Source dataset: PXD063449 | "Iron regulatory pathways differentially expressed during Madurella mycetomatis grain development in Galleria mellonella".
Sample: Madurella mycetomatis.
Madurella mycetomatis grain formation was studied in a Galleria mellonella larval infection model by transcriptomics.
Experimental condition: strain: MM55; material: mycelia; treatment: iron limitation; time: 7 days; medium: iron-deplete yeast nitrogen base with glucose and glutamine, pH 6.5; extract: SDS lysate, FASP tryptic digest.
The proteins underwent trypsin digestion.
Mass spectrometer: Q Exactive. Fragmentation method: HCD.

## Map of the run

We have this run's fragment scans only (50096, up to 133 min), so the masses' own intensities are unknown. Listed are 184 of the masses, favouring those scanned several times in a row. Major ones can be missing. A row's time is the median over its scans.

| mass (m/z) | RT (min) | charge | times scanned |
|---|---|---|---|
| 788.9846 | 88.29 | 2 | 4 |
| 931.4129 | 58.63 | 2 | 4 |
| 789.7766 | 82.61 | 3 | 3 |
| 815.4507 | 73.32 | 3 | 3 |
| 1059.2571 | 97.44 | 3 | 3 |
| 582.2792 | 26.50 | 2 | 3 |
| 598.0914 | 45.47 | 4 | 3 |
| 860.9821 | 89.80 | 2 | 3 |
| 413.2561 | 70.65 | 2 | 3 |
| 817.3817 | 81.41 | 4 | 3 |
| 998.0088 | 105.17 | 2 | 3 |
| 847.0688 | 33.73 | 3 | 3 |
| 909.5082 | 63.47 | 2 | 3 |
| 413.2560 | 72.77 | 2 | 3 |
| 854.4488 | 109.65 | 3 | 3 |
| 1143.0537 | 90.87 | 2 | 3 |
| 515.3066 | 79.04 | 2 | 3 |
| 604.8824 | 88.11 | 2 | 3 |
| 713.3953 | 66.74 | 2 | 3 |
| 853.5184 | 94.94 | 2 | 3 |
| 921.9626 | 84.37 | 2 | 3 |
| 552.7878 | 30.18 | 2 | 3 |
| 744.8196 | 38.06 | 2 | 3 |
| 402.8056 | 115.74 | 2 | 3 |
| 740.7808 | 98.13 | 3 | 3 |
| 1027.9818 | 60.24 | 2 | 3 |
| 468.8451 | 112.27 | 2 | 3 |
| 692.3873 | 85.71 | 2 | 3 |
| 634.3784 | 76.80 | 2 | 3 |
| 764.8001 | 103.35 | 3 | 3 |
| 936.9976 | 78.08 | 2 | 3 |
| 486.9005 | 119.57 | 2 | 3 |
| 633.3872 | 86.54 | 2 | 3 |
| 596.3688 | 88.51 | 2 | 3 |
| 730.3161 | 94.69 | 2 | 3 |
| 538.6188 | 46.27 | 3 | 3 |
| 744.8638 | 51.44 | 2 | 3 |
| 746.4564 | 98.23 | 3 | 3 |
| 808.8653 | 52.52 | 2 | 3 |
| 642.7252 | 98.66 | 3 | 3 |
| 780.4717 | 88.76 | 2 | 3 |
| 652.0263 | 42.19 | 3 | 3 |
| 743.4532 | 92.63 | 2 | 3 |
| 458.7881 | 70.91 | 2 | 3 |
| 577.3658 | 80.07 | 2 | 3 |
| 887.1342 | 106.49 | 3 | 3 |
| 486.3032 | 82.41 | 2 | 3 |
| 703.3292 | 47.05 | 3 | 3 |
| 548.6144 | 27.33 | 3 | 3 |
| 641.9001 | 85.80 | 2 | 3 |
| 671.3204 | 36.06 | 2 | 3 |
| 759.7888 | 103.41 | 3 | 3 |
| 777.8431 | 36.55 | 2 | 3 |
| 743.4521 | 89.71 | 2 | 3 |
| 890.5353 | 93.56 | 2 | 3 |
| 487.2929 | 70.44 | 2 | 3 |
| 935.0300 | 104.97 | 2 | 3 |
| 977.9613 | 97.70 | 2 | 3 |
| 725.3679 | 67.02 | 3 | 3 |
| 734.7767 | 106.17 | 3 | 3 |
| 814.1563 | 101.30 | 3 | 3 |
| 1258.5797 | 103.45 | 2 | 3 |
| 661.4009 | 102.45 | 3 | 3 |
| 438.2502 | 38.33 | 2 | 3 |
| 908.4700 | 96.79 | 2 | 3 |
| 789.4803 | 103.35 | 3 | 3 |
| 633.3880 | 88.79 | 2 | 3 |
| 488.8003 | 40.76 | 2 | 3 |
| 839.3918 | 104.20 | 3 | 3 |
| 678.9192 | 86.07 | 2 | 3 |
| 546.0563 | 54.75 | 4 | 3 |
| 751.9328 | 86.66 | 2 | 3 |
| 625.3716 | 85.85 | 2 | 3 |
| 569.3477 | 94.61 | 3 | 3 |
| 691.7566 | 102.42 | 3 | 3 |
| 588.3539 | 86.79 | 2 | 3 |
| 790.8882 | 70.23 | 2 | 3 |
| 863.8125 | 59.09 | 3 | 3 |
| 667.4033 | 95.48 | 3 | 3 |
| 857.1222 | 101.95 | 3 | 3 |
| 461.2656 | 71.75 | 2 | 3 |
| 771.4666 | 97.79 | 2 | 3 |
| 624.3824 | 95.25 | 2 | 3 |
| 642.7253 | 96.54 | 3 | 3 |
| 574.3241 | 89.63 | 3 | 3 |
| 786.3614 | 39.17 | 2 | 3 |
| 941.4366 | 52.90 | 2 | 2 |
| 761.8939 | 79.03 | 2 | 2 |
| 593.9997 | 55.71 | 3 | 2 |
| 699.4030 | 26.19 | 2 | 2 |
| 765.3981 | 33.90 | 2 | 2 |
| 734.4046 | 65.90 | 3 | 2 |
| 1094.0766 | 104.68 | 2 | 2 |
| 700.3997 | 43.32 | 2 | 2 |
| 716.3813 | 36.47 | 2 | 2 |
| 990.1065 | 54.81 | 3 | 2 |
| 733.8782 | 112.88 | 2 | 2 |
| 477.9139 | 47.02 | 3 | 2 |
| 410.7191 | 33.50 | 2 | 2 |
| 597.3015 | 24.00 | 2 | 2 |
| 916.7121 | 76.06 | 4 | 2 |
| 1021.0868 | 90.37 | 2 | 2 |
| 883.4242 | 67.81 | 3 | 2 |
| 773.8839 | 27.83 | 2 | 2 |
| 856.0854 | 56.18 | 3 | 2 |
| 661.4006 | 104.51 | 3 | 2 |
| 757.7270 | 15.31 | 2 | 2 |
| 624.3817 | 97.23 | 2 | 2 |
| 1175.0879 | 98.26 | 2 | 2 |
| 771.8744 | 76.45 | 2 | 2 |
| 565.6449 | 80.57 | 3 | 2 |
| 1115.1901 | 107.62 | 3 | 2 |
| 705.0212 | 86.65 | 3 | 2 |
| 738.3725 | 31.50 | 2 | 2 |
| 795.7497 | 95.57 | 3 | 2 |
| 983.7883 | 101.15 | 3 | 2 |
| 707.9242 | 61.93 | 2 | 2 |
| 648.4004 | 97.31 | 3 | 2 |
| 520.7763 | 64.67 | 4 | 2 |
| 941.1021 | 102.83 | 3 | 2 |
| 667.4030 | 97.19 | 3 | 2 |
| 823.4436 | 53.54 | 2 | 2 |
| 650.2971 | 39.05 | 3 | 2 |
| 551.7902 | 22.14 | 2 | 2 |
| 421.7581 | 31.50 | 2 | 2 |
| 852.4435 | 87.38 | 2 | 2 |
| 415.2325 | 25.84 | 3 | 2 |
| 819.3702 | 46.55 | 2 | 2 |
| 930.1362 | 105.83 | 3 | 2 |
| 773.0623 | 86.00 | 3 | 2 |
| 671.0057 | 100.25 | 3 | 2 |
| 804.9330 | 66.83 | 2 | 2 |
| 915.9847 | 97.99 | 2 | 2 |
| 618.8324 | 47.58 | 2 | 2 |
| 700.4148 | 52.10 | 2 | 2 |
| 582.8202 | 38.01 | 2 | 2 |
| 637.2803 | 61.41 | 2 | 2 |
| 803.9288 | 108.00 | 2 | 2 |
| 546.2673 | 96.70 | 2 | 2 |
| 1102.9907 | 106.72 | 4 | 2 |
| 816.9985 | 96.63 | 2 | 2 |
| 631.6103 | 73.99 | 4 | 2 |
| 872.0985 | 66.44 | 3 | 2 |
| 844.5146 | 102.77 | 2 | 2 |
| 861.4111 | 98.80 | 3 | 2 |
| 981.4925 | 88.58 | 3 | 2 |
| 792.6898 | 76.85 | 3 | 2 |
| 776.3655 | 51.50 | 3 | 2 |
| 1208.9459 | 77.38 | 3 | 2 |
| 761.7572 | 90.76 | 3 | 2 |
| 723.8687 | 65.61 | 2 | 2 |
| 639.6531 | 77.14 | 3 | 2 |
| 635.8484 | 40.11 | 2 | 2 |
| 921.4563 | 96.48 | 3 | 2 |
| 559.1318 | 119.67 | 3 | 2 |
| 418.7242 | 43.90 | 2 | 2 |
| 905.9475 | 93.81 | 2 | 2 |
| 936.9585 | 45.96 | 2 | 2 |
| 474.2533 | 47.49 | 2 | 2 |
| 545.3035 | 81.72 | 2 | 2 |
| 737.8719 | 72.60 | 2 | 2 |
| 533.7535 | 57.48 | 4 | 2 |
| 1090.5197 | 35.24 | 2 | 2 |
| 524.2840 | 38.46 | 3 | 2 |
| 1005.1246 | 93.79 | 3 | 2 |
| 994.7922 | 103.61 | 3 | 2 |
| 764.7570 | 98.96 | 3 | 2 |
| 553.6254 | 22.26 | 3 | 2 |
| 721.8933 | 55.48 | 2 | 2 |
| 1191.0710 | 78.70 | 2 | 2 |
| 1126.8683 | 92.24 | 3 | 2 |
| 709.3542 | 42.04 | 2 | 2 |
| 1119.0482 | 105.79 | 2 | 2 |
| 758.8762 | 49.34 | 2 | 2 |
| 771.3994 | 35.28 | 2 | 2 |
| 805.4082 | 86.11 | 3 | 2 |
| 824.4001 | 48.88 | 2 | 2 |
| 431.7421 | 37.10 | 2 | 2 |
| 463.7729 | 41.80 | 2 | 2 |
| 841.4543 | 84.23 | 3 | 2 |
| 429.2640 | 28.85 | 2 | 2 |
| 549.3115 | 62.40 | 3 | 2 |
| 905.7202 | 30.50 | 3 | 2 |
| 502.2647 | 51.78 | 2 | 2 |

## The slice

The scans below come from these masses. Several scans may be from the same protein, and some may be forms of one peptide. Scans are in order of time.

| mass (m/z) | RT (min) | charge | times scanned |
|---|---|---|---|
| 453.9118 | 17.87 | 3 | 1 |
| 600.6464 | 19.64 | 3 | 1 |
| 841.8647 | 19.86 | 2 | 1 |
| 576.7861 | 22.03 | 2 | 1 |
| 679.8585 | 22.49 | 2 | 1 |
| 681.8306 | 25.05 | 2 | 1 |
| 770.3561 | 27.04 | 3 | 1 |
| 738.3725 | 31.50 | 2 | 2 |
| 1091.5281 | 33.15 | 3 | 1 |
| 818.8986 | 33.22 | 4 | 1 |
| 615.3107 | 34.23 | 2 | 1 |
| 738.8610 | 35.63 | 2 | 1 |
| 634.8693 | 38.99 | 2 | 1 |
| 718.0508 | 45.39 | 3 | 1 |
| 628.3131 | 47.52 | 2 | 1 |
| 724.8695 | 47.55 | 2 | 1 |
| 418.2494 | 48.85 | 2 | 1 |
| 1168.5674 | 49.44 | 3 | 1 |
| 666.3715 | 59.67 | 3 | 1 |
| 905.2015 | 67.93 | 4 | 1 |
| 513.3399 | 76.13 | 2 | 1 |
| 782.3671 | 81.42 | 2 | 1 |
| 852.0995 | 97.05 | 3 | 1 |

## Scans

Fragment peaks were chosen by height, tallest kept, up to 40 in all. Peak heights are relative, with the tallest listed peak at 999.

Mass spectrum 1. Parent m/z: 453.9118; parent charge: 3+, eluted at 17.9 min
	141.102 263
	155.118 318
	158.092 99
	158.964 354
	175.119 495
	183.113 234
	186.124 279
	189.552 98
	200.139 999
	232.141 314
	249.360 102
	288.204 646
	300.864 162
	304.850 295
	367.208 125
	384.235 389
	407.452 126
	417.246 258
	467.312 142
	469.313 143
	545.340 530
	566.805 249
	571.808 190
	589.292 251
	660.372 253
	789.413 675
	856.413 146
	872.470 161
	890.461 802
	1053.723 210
Matches:
1. NIGGKTEDKEIR | 99%
From: Protein vip1 (MMYC01_209244, A0A175VS59)
Matched peaks: 200.139 a2, 890.461 y7, 789.413 y6, 288.204 y2, 545.340 y4, 175.119 y1, 186.124 internal GK, 417.246 y3, 660.372 y5, 566.805 y10^2+, 158.092 y1-NH3

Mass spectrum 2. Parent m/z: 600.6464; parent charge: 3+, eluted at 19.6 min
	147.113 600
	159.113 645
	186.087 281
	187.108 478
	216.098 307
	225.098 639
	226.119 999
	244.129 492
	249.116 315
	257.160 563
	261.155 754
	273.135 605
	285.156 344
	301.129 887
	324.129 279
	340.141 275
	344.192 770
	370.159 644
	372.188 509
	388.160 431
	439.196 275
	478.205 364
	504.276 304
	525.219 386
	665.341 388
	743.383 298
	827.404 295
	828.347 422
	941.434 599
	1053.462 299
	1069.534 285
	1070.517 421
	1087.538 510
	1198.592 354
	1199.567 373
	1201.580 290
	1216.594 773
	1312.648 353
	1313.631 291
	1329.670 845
Matches:
1. VSGAGVIETNRPDDKNK | 99%
From: PCI domain-containing protein (MMYC01_200024, A0A150ASJ8)
Matched peaks: 226.119 b3-H2O, 1329.670 y11, 1216.594 y10, 344.192 a5, 261.155 y2, 159.113 a2, 147.113 y1, 1087.538 y9, 372.188 b5, 244.129 b3, 187.108 b2, 1070.517 y9-NH3, 665.341 y11^2+, 1199.567 y10-NH3, 1198.592 y10-H2O, 1312.648 y11-NH3, 285.156 internal GAGV, 216.098 internal TN, 504.276 y4, 743.383 y13^2+, 827.404 b16^2+, 1069.534 y9-H2O, 186.087 internal GAG

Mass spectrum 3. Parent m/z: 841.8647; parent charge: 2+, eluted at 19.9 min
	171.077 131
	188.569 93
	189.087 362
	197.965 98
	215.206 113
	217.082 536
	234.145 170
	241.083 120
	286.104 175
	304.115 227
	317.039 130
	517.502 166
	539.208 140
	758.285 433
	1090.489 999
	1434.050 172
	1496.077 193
Matches:
1. SESSTTPTGEEEDVSK | 90%
From: Protein vip1 (MMYC01_209244, A0A175VS59)
Matched peaks: 1090.489 y10, 217.082 b2, 189.087 a2, 304.115 b3, 286.104 b3-H2O, 234.145 y2

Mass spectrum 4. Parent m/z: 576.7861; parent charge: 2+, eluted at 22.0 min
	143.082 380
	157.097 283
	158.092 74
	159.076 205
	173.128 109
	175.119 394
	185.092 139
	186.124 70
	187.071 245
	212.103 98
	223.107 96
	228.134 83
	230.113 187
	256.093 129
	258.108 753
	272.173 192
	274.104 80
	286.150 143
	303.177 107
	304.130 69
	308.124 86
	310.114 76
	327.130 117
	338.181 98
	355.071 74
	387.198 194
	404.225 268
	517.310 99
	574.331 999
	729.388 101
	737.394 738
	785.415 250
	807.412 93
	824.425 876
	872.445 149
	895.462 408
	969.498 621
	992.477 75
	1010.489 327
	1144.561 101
Matches:
1. AADASYGITQR | 99%
From: Protein vip1 (MMYC01_209244, A0A175VS59)
Matched peaks: 574.331 y5, 824.425 y7, 258.108 b3, 737.394 y6, 895.462 y8, 175.119 y1, 143.082 b2, 1010.489 y9, 404.225 y3, 187.071 internal AD, 159.076 internal AS, 387.198 y3-NH3, 230.113 a3, 286.150 y2-NH3, 256.093 internal DAS-H2O, 303.177 y2, 517.310 y4, 308.124 internal SYG, 274.104 internal DAS, 992.477 y9-H2O, 158.092 y1-NH3

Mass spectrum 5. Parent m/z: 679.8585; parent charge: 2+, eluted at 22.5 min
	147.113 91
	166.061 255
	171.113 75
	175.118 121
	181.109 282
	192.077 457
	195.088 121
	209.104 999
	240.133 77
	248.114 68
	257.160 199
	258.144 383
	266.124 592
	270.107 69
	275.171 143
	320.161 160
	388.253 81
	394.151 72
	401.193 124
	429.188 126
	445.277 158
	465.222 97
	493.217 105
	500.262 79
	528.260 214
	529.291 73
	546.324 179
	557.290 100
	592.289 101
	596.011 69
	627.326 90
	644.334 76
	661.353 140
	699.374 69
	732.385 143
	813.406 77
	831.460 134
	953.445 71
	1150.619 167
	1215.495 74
Matches:
1. AHGYVVADTGLQK | 99%
From: Protein vip1 (MMYC01_209244, A0A175VS59)
Matched peaks: 209.104 b2, 266.124 b3, 258.144 y2-NH3, 181.109 a2, 528.260 b5, 257.160 y2-H2O, 546.324 y5, 1150.619 y11, 320.161 internal GYV, 445.277 y4, 732.385 y7, 275.171 y2, 661.353 y6, 831.460 y8, 429.188 b4, 401.193 a4, 195.088 internal HG, 147.113 y1, 627.326 b6, 388.253 y3, 500.262 a5, 644.334 y12^2+, 171.113 internal VA, 529.291 y5-NH3, 953.445 b10-H2O, 248.114 b3-H2O

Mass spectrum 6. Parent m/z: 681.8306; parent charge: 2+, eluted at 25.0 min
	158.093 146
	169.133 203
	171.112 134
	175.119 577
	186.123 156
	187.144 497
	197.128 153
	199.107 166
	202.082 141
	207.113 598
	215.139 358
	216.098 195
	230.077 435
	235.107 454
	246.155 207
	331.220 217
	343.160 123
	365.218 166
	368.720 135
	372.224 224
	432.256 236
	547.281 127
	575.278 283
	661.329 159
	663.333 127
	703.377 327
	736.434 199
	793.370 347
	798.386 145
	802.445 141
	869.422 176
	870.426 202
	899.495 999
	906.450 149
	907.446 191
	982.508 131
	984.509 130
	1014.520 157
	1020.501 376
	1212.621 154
Matches:
1. NDINITTEGETR | 80%
From: Protein vip1 (MMYC01_209244, A0A175VS59), if the peptide is right
Matched peaks: 175.119 y1, 230.077 b2, 1020.501 y9, 793.370 y7, 906.450 y8, 158.093 y1-NH3, 202.082 a2, 343.160 b3

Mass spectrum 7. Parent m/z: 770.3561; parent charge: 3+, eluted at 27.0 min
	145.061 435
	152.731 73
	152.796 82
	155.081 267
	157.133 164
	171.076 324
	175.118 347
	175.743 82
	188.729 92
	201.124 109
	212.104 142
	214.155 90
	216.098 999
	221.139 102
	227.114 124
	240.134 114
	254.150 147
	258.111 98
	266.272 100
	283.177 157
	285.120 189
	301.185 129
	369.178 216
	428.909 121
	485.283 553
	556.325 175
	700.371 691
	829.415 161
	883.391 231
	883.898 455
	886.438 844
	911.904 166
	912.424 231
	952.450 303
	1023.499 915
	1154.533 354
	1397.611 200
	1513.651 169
Matches:
1. SGAISAGPGVDNEMHDAGSAPAAAR | 99%
From: PCI domain-containing protein (MMYC01_200024, A0A150ASJ8)
Matched peaks: 216.098 b3, 1023.499 y11, 886.438 y10, 700.371 y8, 485.283 y5, 883.898 y18^2+ 13C, 145.061 b2, 1154.533 y12, 175.118 y1, 155.081 internal GP, 883.391 y18^2+, 912.424 b11, 369.178 internal PGVD, 1397.611 y14, 556.325 y6, 911.904 y19^2+, 254.150 internal PGV, 212.104 internal GPG, 240.134 internal APA, 201.124 internal IS

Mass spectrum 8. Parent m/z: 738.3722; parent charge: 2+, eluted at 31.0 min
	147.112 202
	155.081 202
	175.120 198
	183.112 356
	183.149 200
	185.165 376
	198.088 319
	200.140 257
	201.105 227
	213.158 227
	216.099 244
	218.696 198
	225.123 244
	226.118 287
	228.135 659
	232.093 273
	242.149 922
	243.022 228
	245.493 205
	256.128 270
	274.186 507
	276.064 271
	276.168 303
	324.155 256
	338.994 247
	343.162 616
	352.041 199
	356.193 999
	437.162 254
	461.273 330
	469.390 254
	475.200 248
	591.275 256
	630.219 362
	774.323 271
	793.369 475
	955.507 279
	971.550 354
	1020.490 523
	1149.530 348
Matches:
1. INDINITTEGETR | 99%
From: Protein vip1 (MMYC01_209244, A0A175VS59)
Matched peaks: 228.135 b2, 343.162 b3, 1020.490 y9, 793.369 y7, 276.168 y2, 200.140 a2, 591.275 y5, 175.120 y1

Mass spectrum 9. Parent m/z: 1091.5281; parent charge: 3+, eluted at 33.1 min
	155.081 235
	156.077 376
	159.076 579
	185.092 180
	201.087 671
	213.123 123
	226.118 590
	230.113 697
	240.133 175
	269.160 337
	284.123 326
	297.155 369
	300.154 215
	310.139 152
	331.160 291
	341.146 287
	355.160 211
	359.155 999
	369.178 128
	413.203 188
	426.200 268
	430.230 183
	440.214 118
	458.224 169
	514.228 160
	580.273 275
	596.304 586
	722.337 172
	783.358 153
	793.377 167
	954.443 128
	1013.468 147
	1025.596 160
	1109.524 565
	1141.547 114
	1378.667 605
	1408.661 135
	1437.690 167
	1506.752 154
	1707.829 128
Matches:
1. SAAEVPGAAPADAAATESAQKPTAPSGTGNPETIH | 90%
From: Protein vip1 (MMYC01_209244, A0A175VS59)
Matched peaks: 359.155 b4, 230.113 b3, 201.087 internal AE, 1378.667 y14, 226.118 internal PGA, 596.304 y5, 159.076 b2, 1109.524 y11, 156.077 y1, 297.155 internal PGAA, 269.160 y2, 284.123 internal PAD, 331.160 a4, 341.146 b4-H2O, 426.200 y8-NH3^2+, 155.081 internal PG, 300.154 internal AEV, 355.160 internal APAD, 430.230 a5, 185.092 internal PS, 240.133 internal AAP, 458.224 b5, 514.228 internal PSGTGN, 1506.752 y15, 440.214 b5-H2O

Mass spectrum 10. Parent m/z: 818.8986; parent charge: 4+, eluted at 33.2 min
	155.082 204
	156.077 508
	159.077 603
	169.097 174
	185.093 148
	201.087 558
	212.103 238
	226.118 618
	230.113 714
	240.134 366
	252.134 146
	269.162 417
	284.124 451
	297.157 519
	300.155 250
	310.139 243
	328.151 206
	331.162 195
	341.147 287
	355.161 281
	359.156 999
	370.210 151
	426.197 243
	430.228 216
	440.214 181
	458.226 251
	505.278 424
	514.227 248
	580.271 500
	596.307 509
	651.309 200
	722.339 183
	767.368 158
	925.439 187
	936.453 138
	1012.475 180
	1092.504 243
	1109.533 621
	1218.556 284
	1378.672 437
Same neutral mass as scan 9, in a different charge state and at about the same time. Shared peaks include that scan's b3, b4, b5, y1, y2, y5, y11 and y14.
Matches:
1. SAAEVPGAAPADAAATESAQKPTAPSGTGNPETIH | 90%
From: Protein vip1 (MMYC01_209244, A0A175VS59)
Matched peaks: 359.156 b4, 230.113 b3, 1109.533 y11, 226.118 internal PGA, 159.077 b2, 201.087 internal AE, 297.157 internal PGAA, 596.307 y5, 156.077 y1, 284.124 internal PAD, 1378.672 y14, 269.162 y2, 240.134 internal AAP, 341.147 b4-H2O, 355.161 internal APAD, 458.226 b5, 300.155 internal AEV, 514.227 internal PSGTGN, 1092.504 y11-NH3, 310.139 internal PET-H2O, 426.197 y8-NH3^2+, 212.103 b3-H2O, 430.228 a5, 328.151 internal PET, 155.082 internal PG, 331.162 a4, 925.439 y9, 440.214 b5-H2O, 1012.475 y10, 169.097 internal AP, 767.368 y7, 370.210 y3, 185.093 internal PS

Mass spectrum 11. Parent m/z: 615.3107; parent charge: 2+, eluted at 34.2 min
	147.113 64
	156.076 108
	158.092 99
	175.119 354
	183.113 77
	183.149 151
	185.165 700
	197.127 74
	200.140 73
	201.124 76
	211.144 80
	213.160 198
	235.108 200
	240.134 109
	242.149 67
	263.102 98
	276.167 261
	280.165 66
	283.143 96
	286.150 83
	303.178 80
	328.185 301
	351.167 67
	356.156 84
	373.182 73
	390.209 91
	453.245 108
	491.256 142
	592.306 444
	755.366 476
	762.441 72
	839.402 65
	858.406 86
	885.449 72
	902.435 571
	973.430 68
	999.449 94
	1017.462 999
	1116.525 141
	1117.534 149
Matches:
1. IVDFYTTSQR | 99%
From: Protein vip1 (MMYC01_209244, A0A175VS59)
Matched peaks: 1017.462 y8, 185.165 a2, 902.435 y7, 755.366 y6, 592.306 y5, 175.119 y1, 328.185 b3, 235.108 internal DF-CO, 213.160 b2, 1117.534 y9 13C, 491.256 y4, 1116.525 y9, 158.092 y1-NH3, 263.102 internal DF, 999.449 y8-H2O, 390.209 y3, 286.150 y2-NH3, 303.178 y2, 373.182 y3-NH3

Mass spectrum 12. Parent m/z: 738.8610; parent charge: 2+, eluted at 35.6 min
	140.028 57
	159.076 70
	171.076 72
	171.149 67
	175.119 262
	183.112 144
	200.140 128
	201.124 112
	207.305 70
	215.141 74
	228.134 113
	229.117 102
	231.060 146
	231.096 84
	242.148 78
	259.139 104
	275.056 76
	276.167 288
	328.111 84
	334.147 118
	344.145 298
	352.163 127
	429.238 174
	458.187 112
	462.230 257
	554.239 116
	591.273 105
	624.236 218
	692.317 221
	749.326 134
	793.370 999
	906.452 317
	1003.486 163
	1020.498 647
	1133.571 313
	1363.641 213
Compared with scan 8, this peptide measures about 0.98 Da heavier. The peaks in common include that scan's y1, y2, y5, y7 and y9. Shifted by that mass: that scan's b2 to 229.117, b3 to 344.145.
Matches:
1. IN(deam)DINITTEGETR | 98%
From: Protein vip1 (MMYC01_209244, A0A175VS59)
Matched peaks: 793.370 y7, 1020.498 y9, 906.452 y8, 1133.571 y10, 344.145 b3, 276.167 y2, 175.119 y1, 462.230 y4, 692.317 y6, 1363.641 y12, 231.060 internal N(deam)D, 200.140 internal IN-CO, 554.239 b5-NH3, 228.134 internal IN, 458.187 internal N(deam)DIN, 201.124 a2, 591.273 y5, 259.139 y2-NH3, 229.117 b2, 231.096 internal TE

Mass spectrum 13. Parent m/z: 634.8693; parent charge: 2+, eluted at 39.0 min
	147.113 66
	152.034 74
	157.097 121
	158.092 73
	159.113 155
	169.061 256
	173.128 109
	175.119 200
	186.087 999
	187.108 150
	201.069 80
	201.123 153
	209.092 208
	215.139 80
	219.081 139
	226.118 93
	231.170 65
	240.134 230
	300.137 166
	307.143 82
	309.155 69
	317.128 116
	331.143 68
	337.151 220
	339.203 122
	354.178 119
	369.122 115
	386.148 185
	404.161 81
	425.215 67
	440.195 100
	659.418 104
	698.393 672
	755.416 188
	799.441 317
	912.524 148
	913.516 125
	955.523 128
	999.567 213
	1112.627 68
Matches:
1. GVLSLTPAQQVR | 99%
From: Peroxin 11C (MMYC01_204729, A0A175W5H6)
Matched peaks: 698.393 y6, 799.441 y7, 175.119 y1, 912.524 y8, 339.203 b4-H2O, 157.097 b2, 158.092 y1-NH3, 425.215 internal PAQQ

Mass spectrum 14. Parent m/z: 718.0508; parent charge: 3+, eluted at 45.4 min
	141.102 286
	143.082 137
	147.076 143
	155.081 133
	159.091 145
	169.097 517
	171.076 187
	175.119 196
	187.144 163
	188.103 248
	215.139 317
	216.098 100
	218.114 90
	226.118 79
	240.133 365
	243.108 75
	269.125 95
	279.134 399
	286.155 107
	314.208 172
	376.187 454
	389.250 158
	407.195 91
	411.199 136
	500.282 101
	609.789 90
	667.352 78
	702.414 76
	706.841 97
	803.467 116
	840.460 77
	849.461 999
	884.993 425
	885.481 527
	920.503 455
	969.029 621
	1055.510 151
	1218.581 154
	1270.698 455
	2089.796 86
Matches:
1. NTPAAPSSRPGLAETALELTR | 90%
From: Peroxin 11C (MMYC01_204729, A0A175W5H6)
Matched peaks: 849.461 y16^2+, 969.029 y19^2+, 169.097 internal PA, 920.503 y18^2+, 1270.698 y12, 884.993 y17^2+, 240.133 internal PAA, 215.139 internal LT, 141.102 internal PA-CO, 188.103 a2, 175.119 y1, 187.144 internal LT-CO, 389.250 y3, 143.082 internal AA, 155.081 internal PG, 803.467 y7, 500.282 y4-H2O, 216.098 b2, 840.460 y16-H2O^2+, 702.414 y6

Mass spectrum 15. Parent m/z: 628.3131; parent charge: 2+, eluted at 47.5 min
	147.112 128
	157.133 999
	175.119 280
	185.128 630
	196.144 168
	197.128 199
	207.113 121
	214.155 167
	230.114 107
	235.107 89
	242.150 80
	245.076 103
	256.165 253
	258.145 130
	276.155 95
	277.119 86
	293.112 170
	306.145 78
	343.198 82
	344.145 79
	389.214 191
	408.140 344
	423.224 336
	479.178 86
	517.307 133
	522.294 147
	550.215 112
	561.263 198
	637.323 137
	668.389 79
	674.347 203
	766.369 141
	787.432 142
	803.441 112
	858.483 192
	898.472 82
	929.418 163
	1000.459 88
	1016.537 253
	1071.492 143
Matches:
1. AIAAYEDVFEK | 99%
From: PCI domain-containing protein (MMYC01_200024, A0A150ASJ8)
Matched peaks: 157.133 a2, 185.128 b2, 408.140 internal YED, 423.224 y3, 256.165 b3, 293.112 internal YE, 929.418 y7, 522.294 y4, 1071.492 y9, 766.369 y6, 637.323 y5, 258.145 y2-H2O, 147.112 y1, 207.113 internal AY-CO, 245.076 internal ED, 276.155 y2, 235.107 internal AY, 1000.459 y8, 479.178 internal AYED, 277.119 internal FE, 344.145 internal EDV, 306.145 internal AAY

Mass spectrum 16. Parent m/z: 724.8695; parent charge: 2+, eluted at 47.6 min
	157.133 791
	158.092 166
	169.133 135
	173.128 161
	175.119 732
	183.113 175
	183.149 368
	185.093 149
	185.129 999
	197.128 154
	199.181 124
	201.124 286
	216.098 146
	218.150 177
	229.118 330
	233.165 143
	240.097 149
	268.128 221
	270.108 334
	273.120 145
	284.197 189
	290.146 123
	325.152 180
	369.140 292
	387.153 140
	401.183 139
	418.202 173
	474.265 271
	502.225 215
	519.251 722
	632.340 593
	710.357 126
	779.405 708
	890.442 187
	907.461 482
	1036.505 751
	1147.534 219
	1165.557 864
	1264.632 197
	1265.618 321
Matches:
1. ALVEEQFLTQDR | 99%
From: PCI domain-containing protein (MMYC01_200024, A0A150ASJ8)
Matched peaks: 185.129 b2, 1165.557 y9, 157.133 a2, 1036.505 y8, 175.119 y1, 519.251 y4, 779.405 y6, 632.340 y5, 907.461 y7, 229.118 internal VE, 369.140 internal EEQ-H2O, 201.124 internal VE-CO, 1147.534 y9-H2O, 502.225 y4-NH3, 1264.632 y10, 284.197 b3, 890.442 y7-NH3, 418.202 y3, 158.092 y1-NH3, 273.120 y2-NH3, 387.153 internal EEQ, 401.183 y3-NH3, 290.146 y2

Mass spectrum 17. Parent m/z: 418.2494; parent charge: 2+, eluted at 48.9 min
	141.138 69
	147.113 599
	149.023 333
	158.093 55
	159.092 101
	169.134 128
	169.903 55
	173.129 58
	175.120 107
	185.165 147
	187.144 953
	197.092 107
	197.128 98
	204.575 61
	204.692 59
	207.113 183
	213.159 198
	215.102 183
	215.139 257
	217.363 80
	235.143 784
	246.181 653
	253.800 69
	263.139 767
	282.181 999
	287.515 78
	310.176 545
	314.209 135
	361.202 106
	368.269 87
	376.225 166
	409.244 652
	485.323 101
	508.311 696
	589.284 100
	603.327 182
Matches:
1. (ac)-ATIVYVK | 90%
From: Protein vip1 (MMYC01_209244, A0A175VS59)
Matched peaks: 508.311 y4, 246.181 y2, 409.244 y3, 147.113 y1, 310.176 b3-H2O, 215.102 b2, 376.225 internal IVY, 314.209 internal TIV, 197.092 b2-H2O

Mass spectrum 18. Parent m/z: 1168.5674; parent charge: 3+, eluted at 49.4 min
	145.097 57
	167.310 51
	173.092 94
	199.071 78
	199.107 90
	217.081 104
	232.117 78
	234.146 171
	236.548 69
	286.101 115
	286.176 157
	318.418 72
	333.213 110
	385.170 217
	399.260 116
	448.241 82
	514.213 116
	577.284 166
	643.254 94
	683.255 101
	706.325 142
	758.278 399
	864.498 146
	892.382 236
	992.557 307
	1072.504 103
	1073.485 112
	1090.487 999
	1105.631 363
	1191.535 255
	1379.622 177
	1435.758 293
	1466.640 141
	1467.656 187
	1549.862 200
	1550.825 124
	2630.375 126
Matches:
1. TALLLNHTQLGGSEISVSSESSTTPTGEEEDVSK | 99%
From: Protein vip1 (MMYC01_209244, A0A175VS59)
Matched peaks: 1090.487 y10, 1105.631 b10, 992.557 b9, 1435.758 b14, 1191.535 y11, 892.382 y8, 385.170 internal PTGE, 1379.622 y13, 234.146 y2, 577.284 y5, 286.176 b3, 864.498 b8, 706.325 y6, 1466.640 y14, 514.213 internal PTGEE, 399.260 b4, 333.213 y3, 217.081 internal SE, 643.254 internal PTGEEE, 173.092 b2, 199.107 internal TP, 448.241 y4, 199.071 internal SE-H2O, 145.097 a2

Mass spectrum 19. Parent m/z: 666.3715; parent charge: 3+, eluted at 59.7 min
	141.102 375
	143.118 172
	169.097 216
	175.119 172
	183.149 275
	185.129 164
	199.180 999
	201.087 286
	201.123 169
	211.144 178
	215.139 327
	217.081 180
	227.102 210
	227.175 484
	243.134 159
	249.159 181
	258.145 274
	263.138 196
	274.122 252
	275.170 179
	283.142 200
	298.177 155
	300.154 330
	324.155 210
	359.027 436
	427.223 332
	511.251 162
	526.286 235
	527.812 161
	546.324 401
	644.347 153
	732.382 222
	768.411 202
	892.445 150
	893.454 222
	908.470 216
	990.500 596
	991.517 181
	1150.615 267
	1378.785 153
Relative to scan 5, this peptide measures about 638.39 Da heavier. Shared peaks include scan 5's y2, y5, y7, y11 and y12^2+.
Matches:
1. ILAEVLAHGYVVADTGLQK | 90%
From: Protein vip1 (MMYC01_209244, A0A175VS59)
Matched peaks: 199.180 a2, 227.175 b2, 546.324 y5, 300.154 internal AEV, 258.145 y2-NH3, 1150.615 y11, 732.382 y7, 275.170 y2, 644.347 y12^2+

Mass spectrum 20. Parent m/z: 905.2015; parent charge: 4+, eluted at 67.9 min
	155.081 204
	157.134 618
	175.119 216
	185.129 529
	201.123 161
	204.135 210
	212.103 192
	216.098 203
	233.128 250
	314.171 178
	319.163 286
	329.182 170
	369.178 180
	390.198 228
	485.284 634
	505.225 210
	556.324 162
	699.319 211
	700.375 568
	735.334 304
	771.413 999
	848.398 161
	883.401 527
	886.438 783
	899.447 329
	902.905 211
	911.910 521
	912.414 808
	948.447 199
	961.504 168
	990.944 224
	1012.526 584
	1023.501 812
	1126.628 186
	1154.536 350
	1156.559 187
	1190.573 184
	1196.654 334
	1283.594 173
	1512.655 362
Against scan 7, the neutral mass is about 1308.73 Da heavier. Recurring here: that scan's y5, y6, y8, y10, y11, y12, y18^2+ and y19^2+.
Matches:
1. AILGDGEDKLLALSGAISAGPGVDNEMHDAGSAPAAAR | 90%
From: PCI domain-containing protein (MMYC01_200024, A0A150ASJ8)
Matched peaks: 771.413 y9, 1023.501 y11, 912.414 y19^2+ 13C, 886.438 y10, 485.284 y5, 157.134 a2, 1012.526 b10, 700.375 y8, 185.129 b2, 883.401 y18^2+, 911.910 y19^2+, 1512.655 y15, 1154.536 y12, 1196.654 b12, 899.447 b9, 990.944 y21^2+, 175.119 y1, 902.905 y19-H2O^2+, 699.319 y14^2+, 155.081 internal GP, 216.098 internal SGA, 212.103 internal GPG, 369.178 internal PGVD, 1283.594 y13, 329.182 internal ALSG, 556.324 y6, 201.123 internal LS

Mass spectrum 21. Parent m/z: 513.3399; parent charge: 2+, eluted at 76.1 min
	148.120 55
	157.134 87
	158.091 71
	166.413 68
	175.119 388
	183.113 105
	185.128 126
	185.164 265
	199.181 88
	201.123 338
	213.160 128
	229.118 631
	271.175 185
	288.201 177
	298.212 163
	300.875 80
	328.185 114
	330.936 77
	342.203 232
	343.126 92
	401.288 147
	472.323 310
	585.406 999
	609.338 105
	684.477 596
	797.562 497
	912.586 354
Matches:
1. IDLVLAIIR | 99%
From: PCI domain-containing protein (MMYC01_200024, A0A150ASJ8)
Matched peaks: 585.406 y5, 229.118 b2, 684.477 y6, 797.562 y7, 175.119 y1, 912.586 y8, 201.123 a2, 472.323 y4, 185.164 internal LV-CO, 342.203 b3, 271.175 y2-NH3, 288.201 y2, 298.212 internal LAI, 401.288 y3, 213.160 internal LV, 185.128 internal LA, 328.185 internal DLV, 157.134 internal LA-CO, 158.091 y1-NH3

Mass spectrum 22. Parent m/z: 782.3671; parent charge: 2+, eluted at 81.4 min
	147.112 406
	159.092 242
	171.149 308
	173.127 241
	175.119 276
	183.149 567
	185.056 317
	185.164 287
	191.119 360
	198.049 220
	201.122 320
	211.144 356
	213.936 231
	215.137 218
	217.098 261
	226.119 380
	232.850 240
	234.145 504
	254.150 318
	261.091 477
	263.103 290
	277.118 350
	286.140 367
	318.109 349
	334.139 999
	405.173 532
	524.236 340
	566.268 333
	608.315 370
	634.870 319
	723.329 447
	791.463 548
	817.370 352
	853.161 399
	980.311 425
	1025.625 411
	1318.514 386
Matches: unassigned

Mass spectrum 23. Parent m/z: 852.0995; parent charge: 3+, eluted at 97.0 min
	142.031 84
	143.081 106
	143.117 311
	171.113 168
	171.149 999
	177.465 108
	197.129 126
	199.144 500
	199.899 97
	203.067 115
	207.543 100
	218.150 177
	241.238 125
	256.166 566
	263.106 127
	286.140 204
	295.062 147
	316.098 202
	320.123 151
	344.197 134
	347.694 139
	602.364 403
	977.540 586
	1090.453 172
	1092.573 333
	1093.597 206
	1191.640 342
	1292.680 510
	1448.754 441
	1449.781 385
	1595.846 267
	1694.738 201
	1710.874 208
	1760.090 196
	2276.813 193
Matches:
1. VVGLDSMAADFGVTVDFLDRDLAK | 90%
From: PCI domain-containing protein (MMYC01_200024, A0A150ASJ8)
Matched peaks: 171.149 a2, 977.540 y8, 256.166 b3, 1292.680 y11, 199.144 b2, 602.364 y5, 1191.640 y10, 1092.573 y9, 143.117 internal GL-CO, 1595.846 y14, 1710.874 y15, 286.140 internal GLD, 218.150 y2, 171.113 internal GL, 320.123 internal DFG, 203.067 internal DS, 143.081 internal AA

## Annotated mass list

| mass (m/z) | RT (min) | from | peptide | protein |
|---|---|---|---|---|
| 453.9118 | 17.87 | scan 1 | NIGGKTEDKEIR | Protein vip1 (A0A175VS59) |
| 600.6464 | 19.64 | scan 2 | VSGAGVIETNRPDDKNK | PCI domain-containing protein (A0A150ASJ8) |
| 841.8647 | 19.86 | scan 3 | SESSTTPTGEEEDVSK | Protein vip1 (A0A175VS59) |
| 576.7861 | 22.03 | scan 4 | AADASYGITQR | Protein vip1 (A0A175VS59) |
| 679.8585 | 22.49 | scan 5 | AHGYVVADTGLQK | Protein vip1 (A0A175VS59) |
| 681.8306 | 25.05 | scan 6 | NDINITTEGETR (uncertain) | Protein vip1 (A0A175VS59), if the peptide is right |
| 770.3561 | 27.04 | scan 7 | SGAISAGPGVDNEMHDAGSAPAAAR | PCI domain-containing protein (A0A150ASJ8) |
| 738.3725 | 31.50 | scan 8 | INDINITTEGETR | Protein vip1 (A0A175VS59) |
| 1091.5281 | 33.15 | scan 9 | SAAEVPGAAPADAAATESAQKPTAPSGTGNPETIH | Protein vip1 (A0A175VS59) |
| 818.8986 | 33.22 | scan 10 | SAAEVPGAAPADAAATESAQKPTAPSGTGNPETIH | Protein vip1 (A0A175VS59) |
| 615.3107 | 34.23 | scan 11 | IVDFYTTSQR | Protein vip1 (A0A175VS59) |
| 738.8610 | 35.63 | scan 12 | IN(deam)DINITTEGETR | Protein vip1 (A0A175VS59) |
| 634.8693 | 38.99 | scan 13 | GVLSLTPAQQVR | Peroxin 11C (A0A175W5H6) |
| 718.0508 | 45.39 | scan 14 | NTPAAPSSRPGLAETALELTR | Peroxin 11C (A0A175W5H6) |
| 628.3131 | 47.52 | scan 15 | AIAAYEDVFEK | PCI domain-containing protein (A0A150ASJ8) |
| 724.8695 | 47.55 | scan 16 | ALVEEQFLTQDR | PCI domain-containing protein (A0A150ASJ8) |
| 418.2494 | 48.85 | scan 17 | (ac)-ATIVYVK | Protein vip1 (A0A175VS59) |
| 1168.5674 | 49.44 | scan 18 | TALLLNHTQLGGSEISVSSESSTTPTGEEEDVSK | Protein vip1 (A0A175VS59) |
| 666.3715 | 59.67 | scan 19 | ILAEVLAHGYVVADTGLQK | Protein vip1 (A0A175VS59) |
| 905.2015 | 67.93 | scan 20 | AILGDGEDKLLALSGAISAGPGVDNEMHDAGSAPAAAR | PCI domain-containing protein (A0A150ASJ8) |
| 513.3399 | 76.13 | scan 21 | IDLVLAIIR | PCI domain-containing protein (A0A150ASJ8) |
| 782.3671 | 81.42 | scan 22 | unlabelled | - |
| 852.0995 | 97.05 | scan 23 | VVGLDSMAADFGVTVDFLDRDLAK | PCI domain-containing protein (A0A150ASJ8) |

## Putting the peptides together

- Scans 1, 3, 4, 5, 8, 9, 10, 11, 12, 17, 18 and 19: 10 peptides of Protein vip1 (MMYC01_209244, A0A175VS59). These scans cover residues 2-20, 29-41, 55-88, 114-132, 165-175, 199-208 and 258-292 of its 292 residues. Scan 6 may belong here too.
- Scans 2, 7, 15, 16, 20, 21 and 23: 7 peptides of PCI domain-containing protein (MMYC01_200024, A0A150ASJ8). These scans cover residues 156-166, 174-182, 284-321, 368-379, 406-429 and 443-459 of its 490 residues.
- Scans 13 and 14: 2 peptides of Peroxin 11C (MMYC01_204729, A0A175W5H6). These scans cover residues 201-221 and 241-252 of its 341 residues.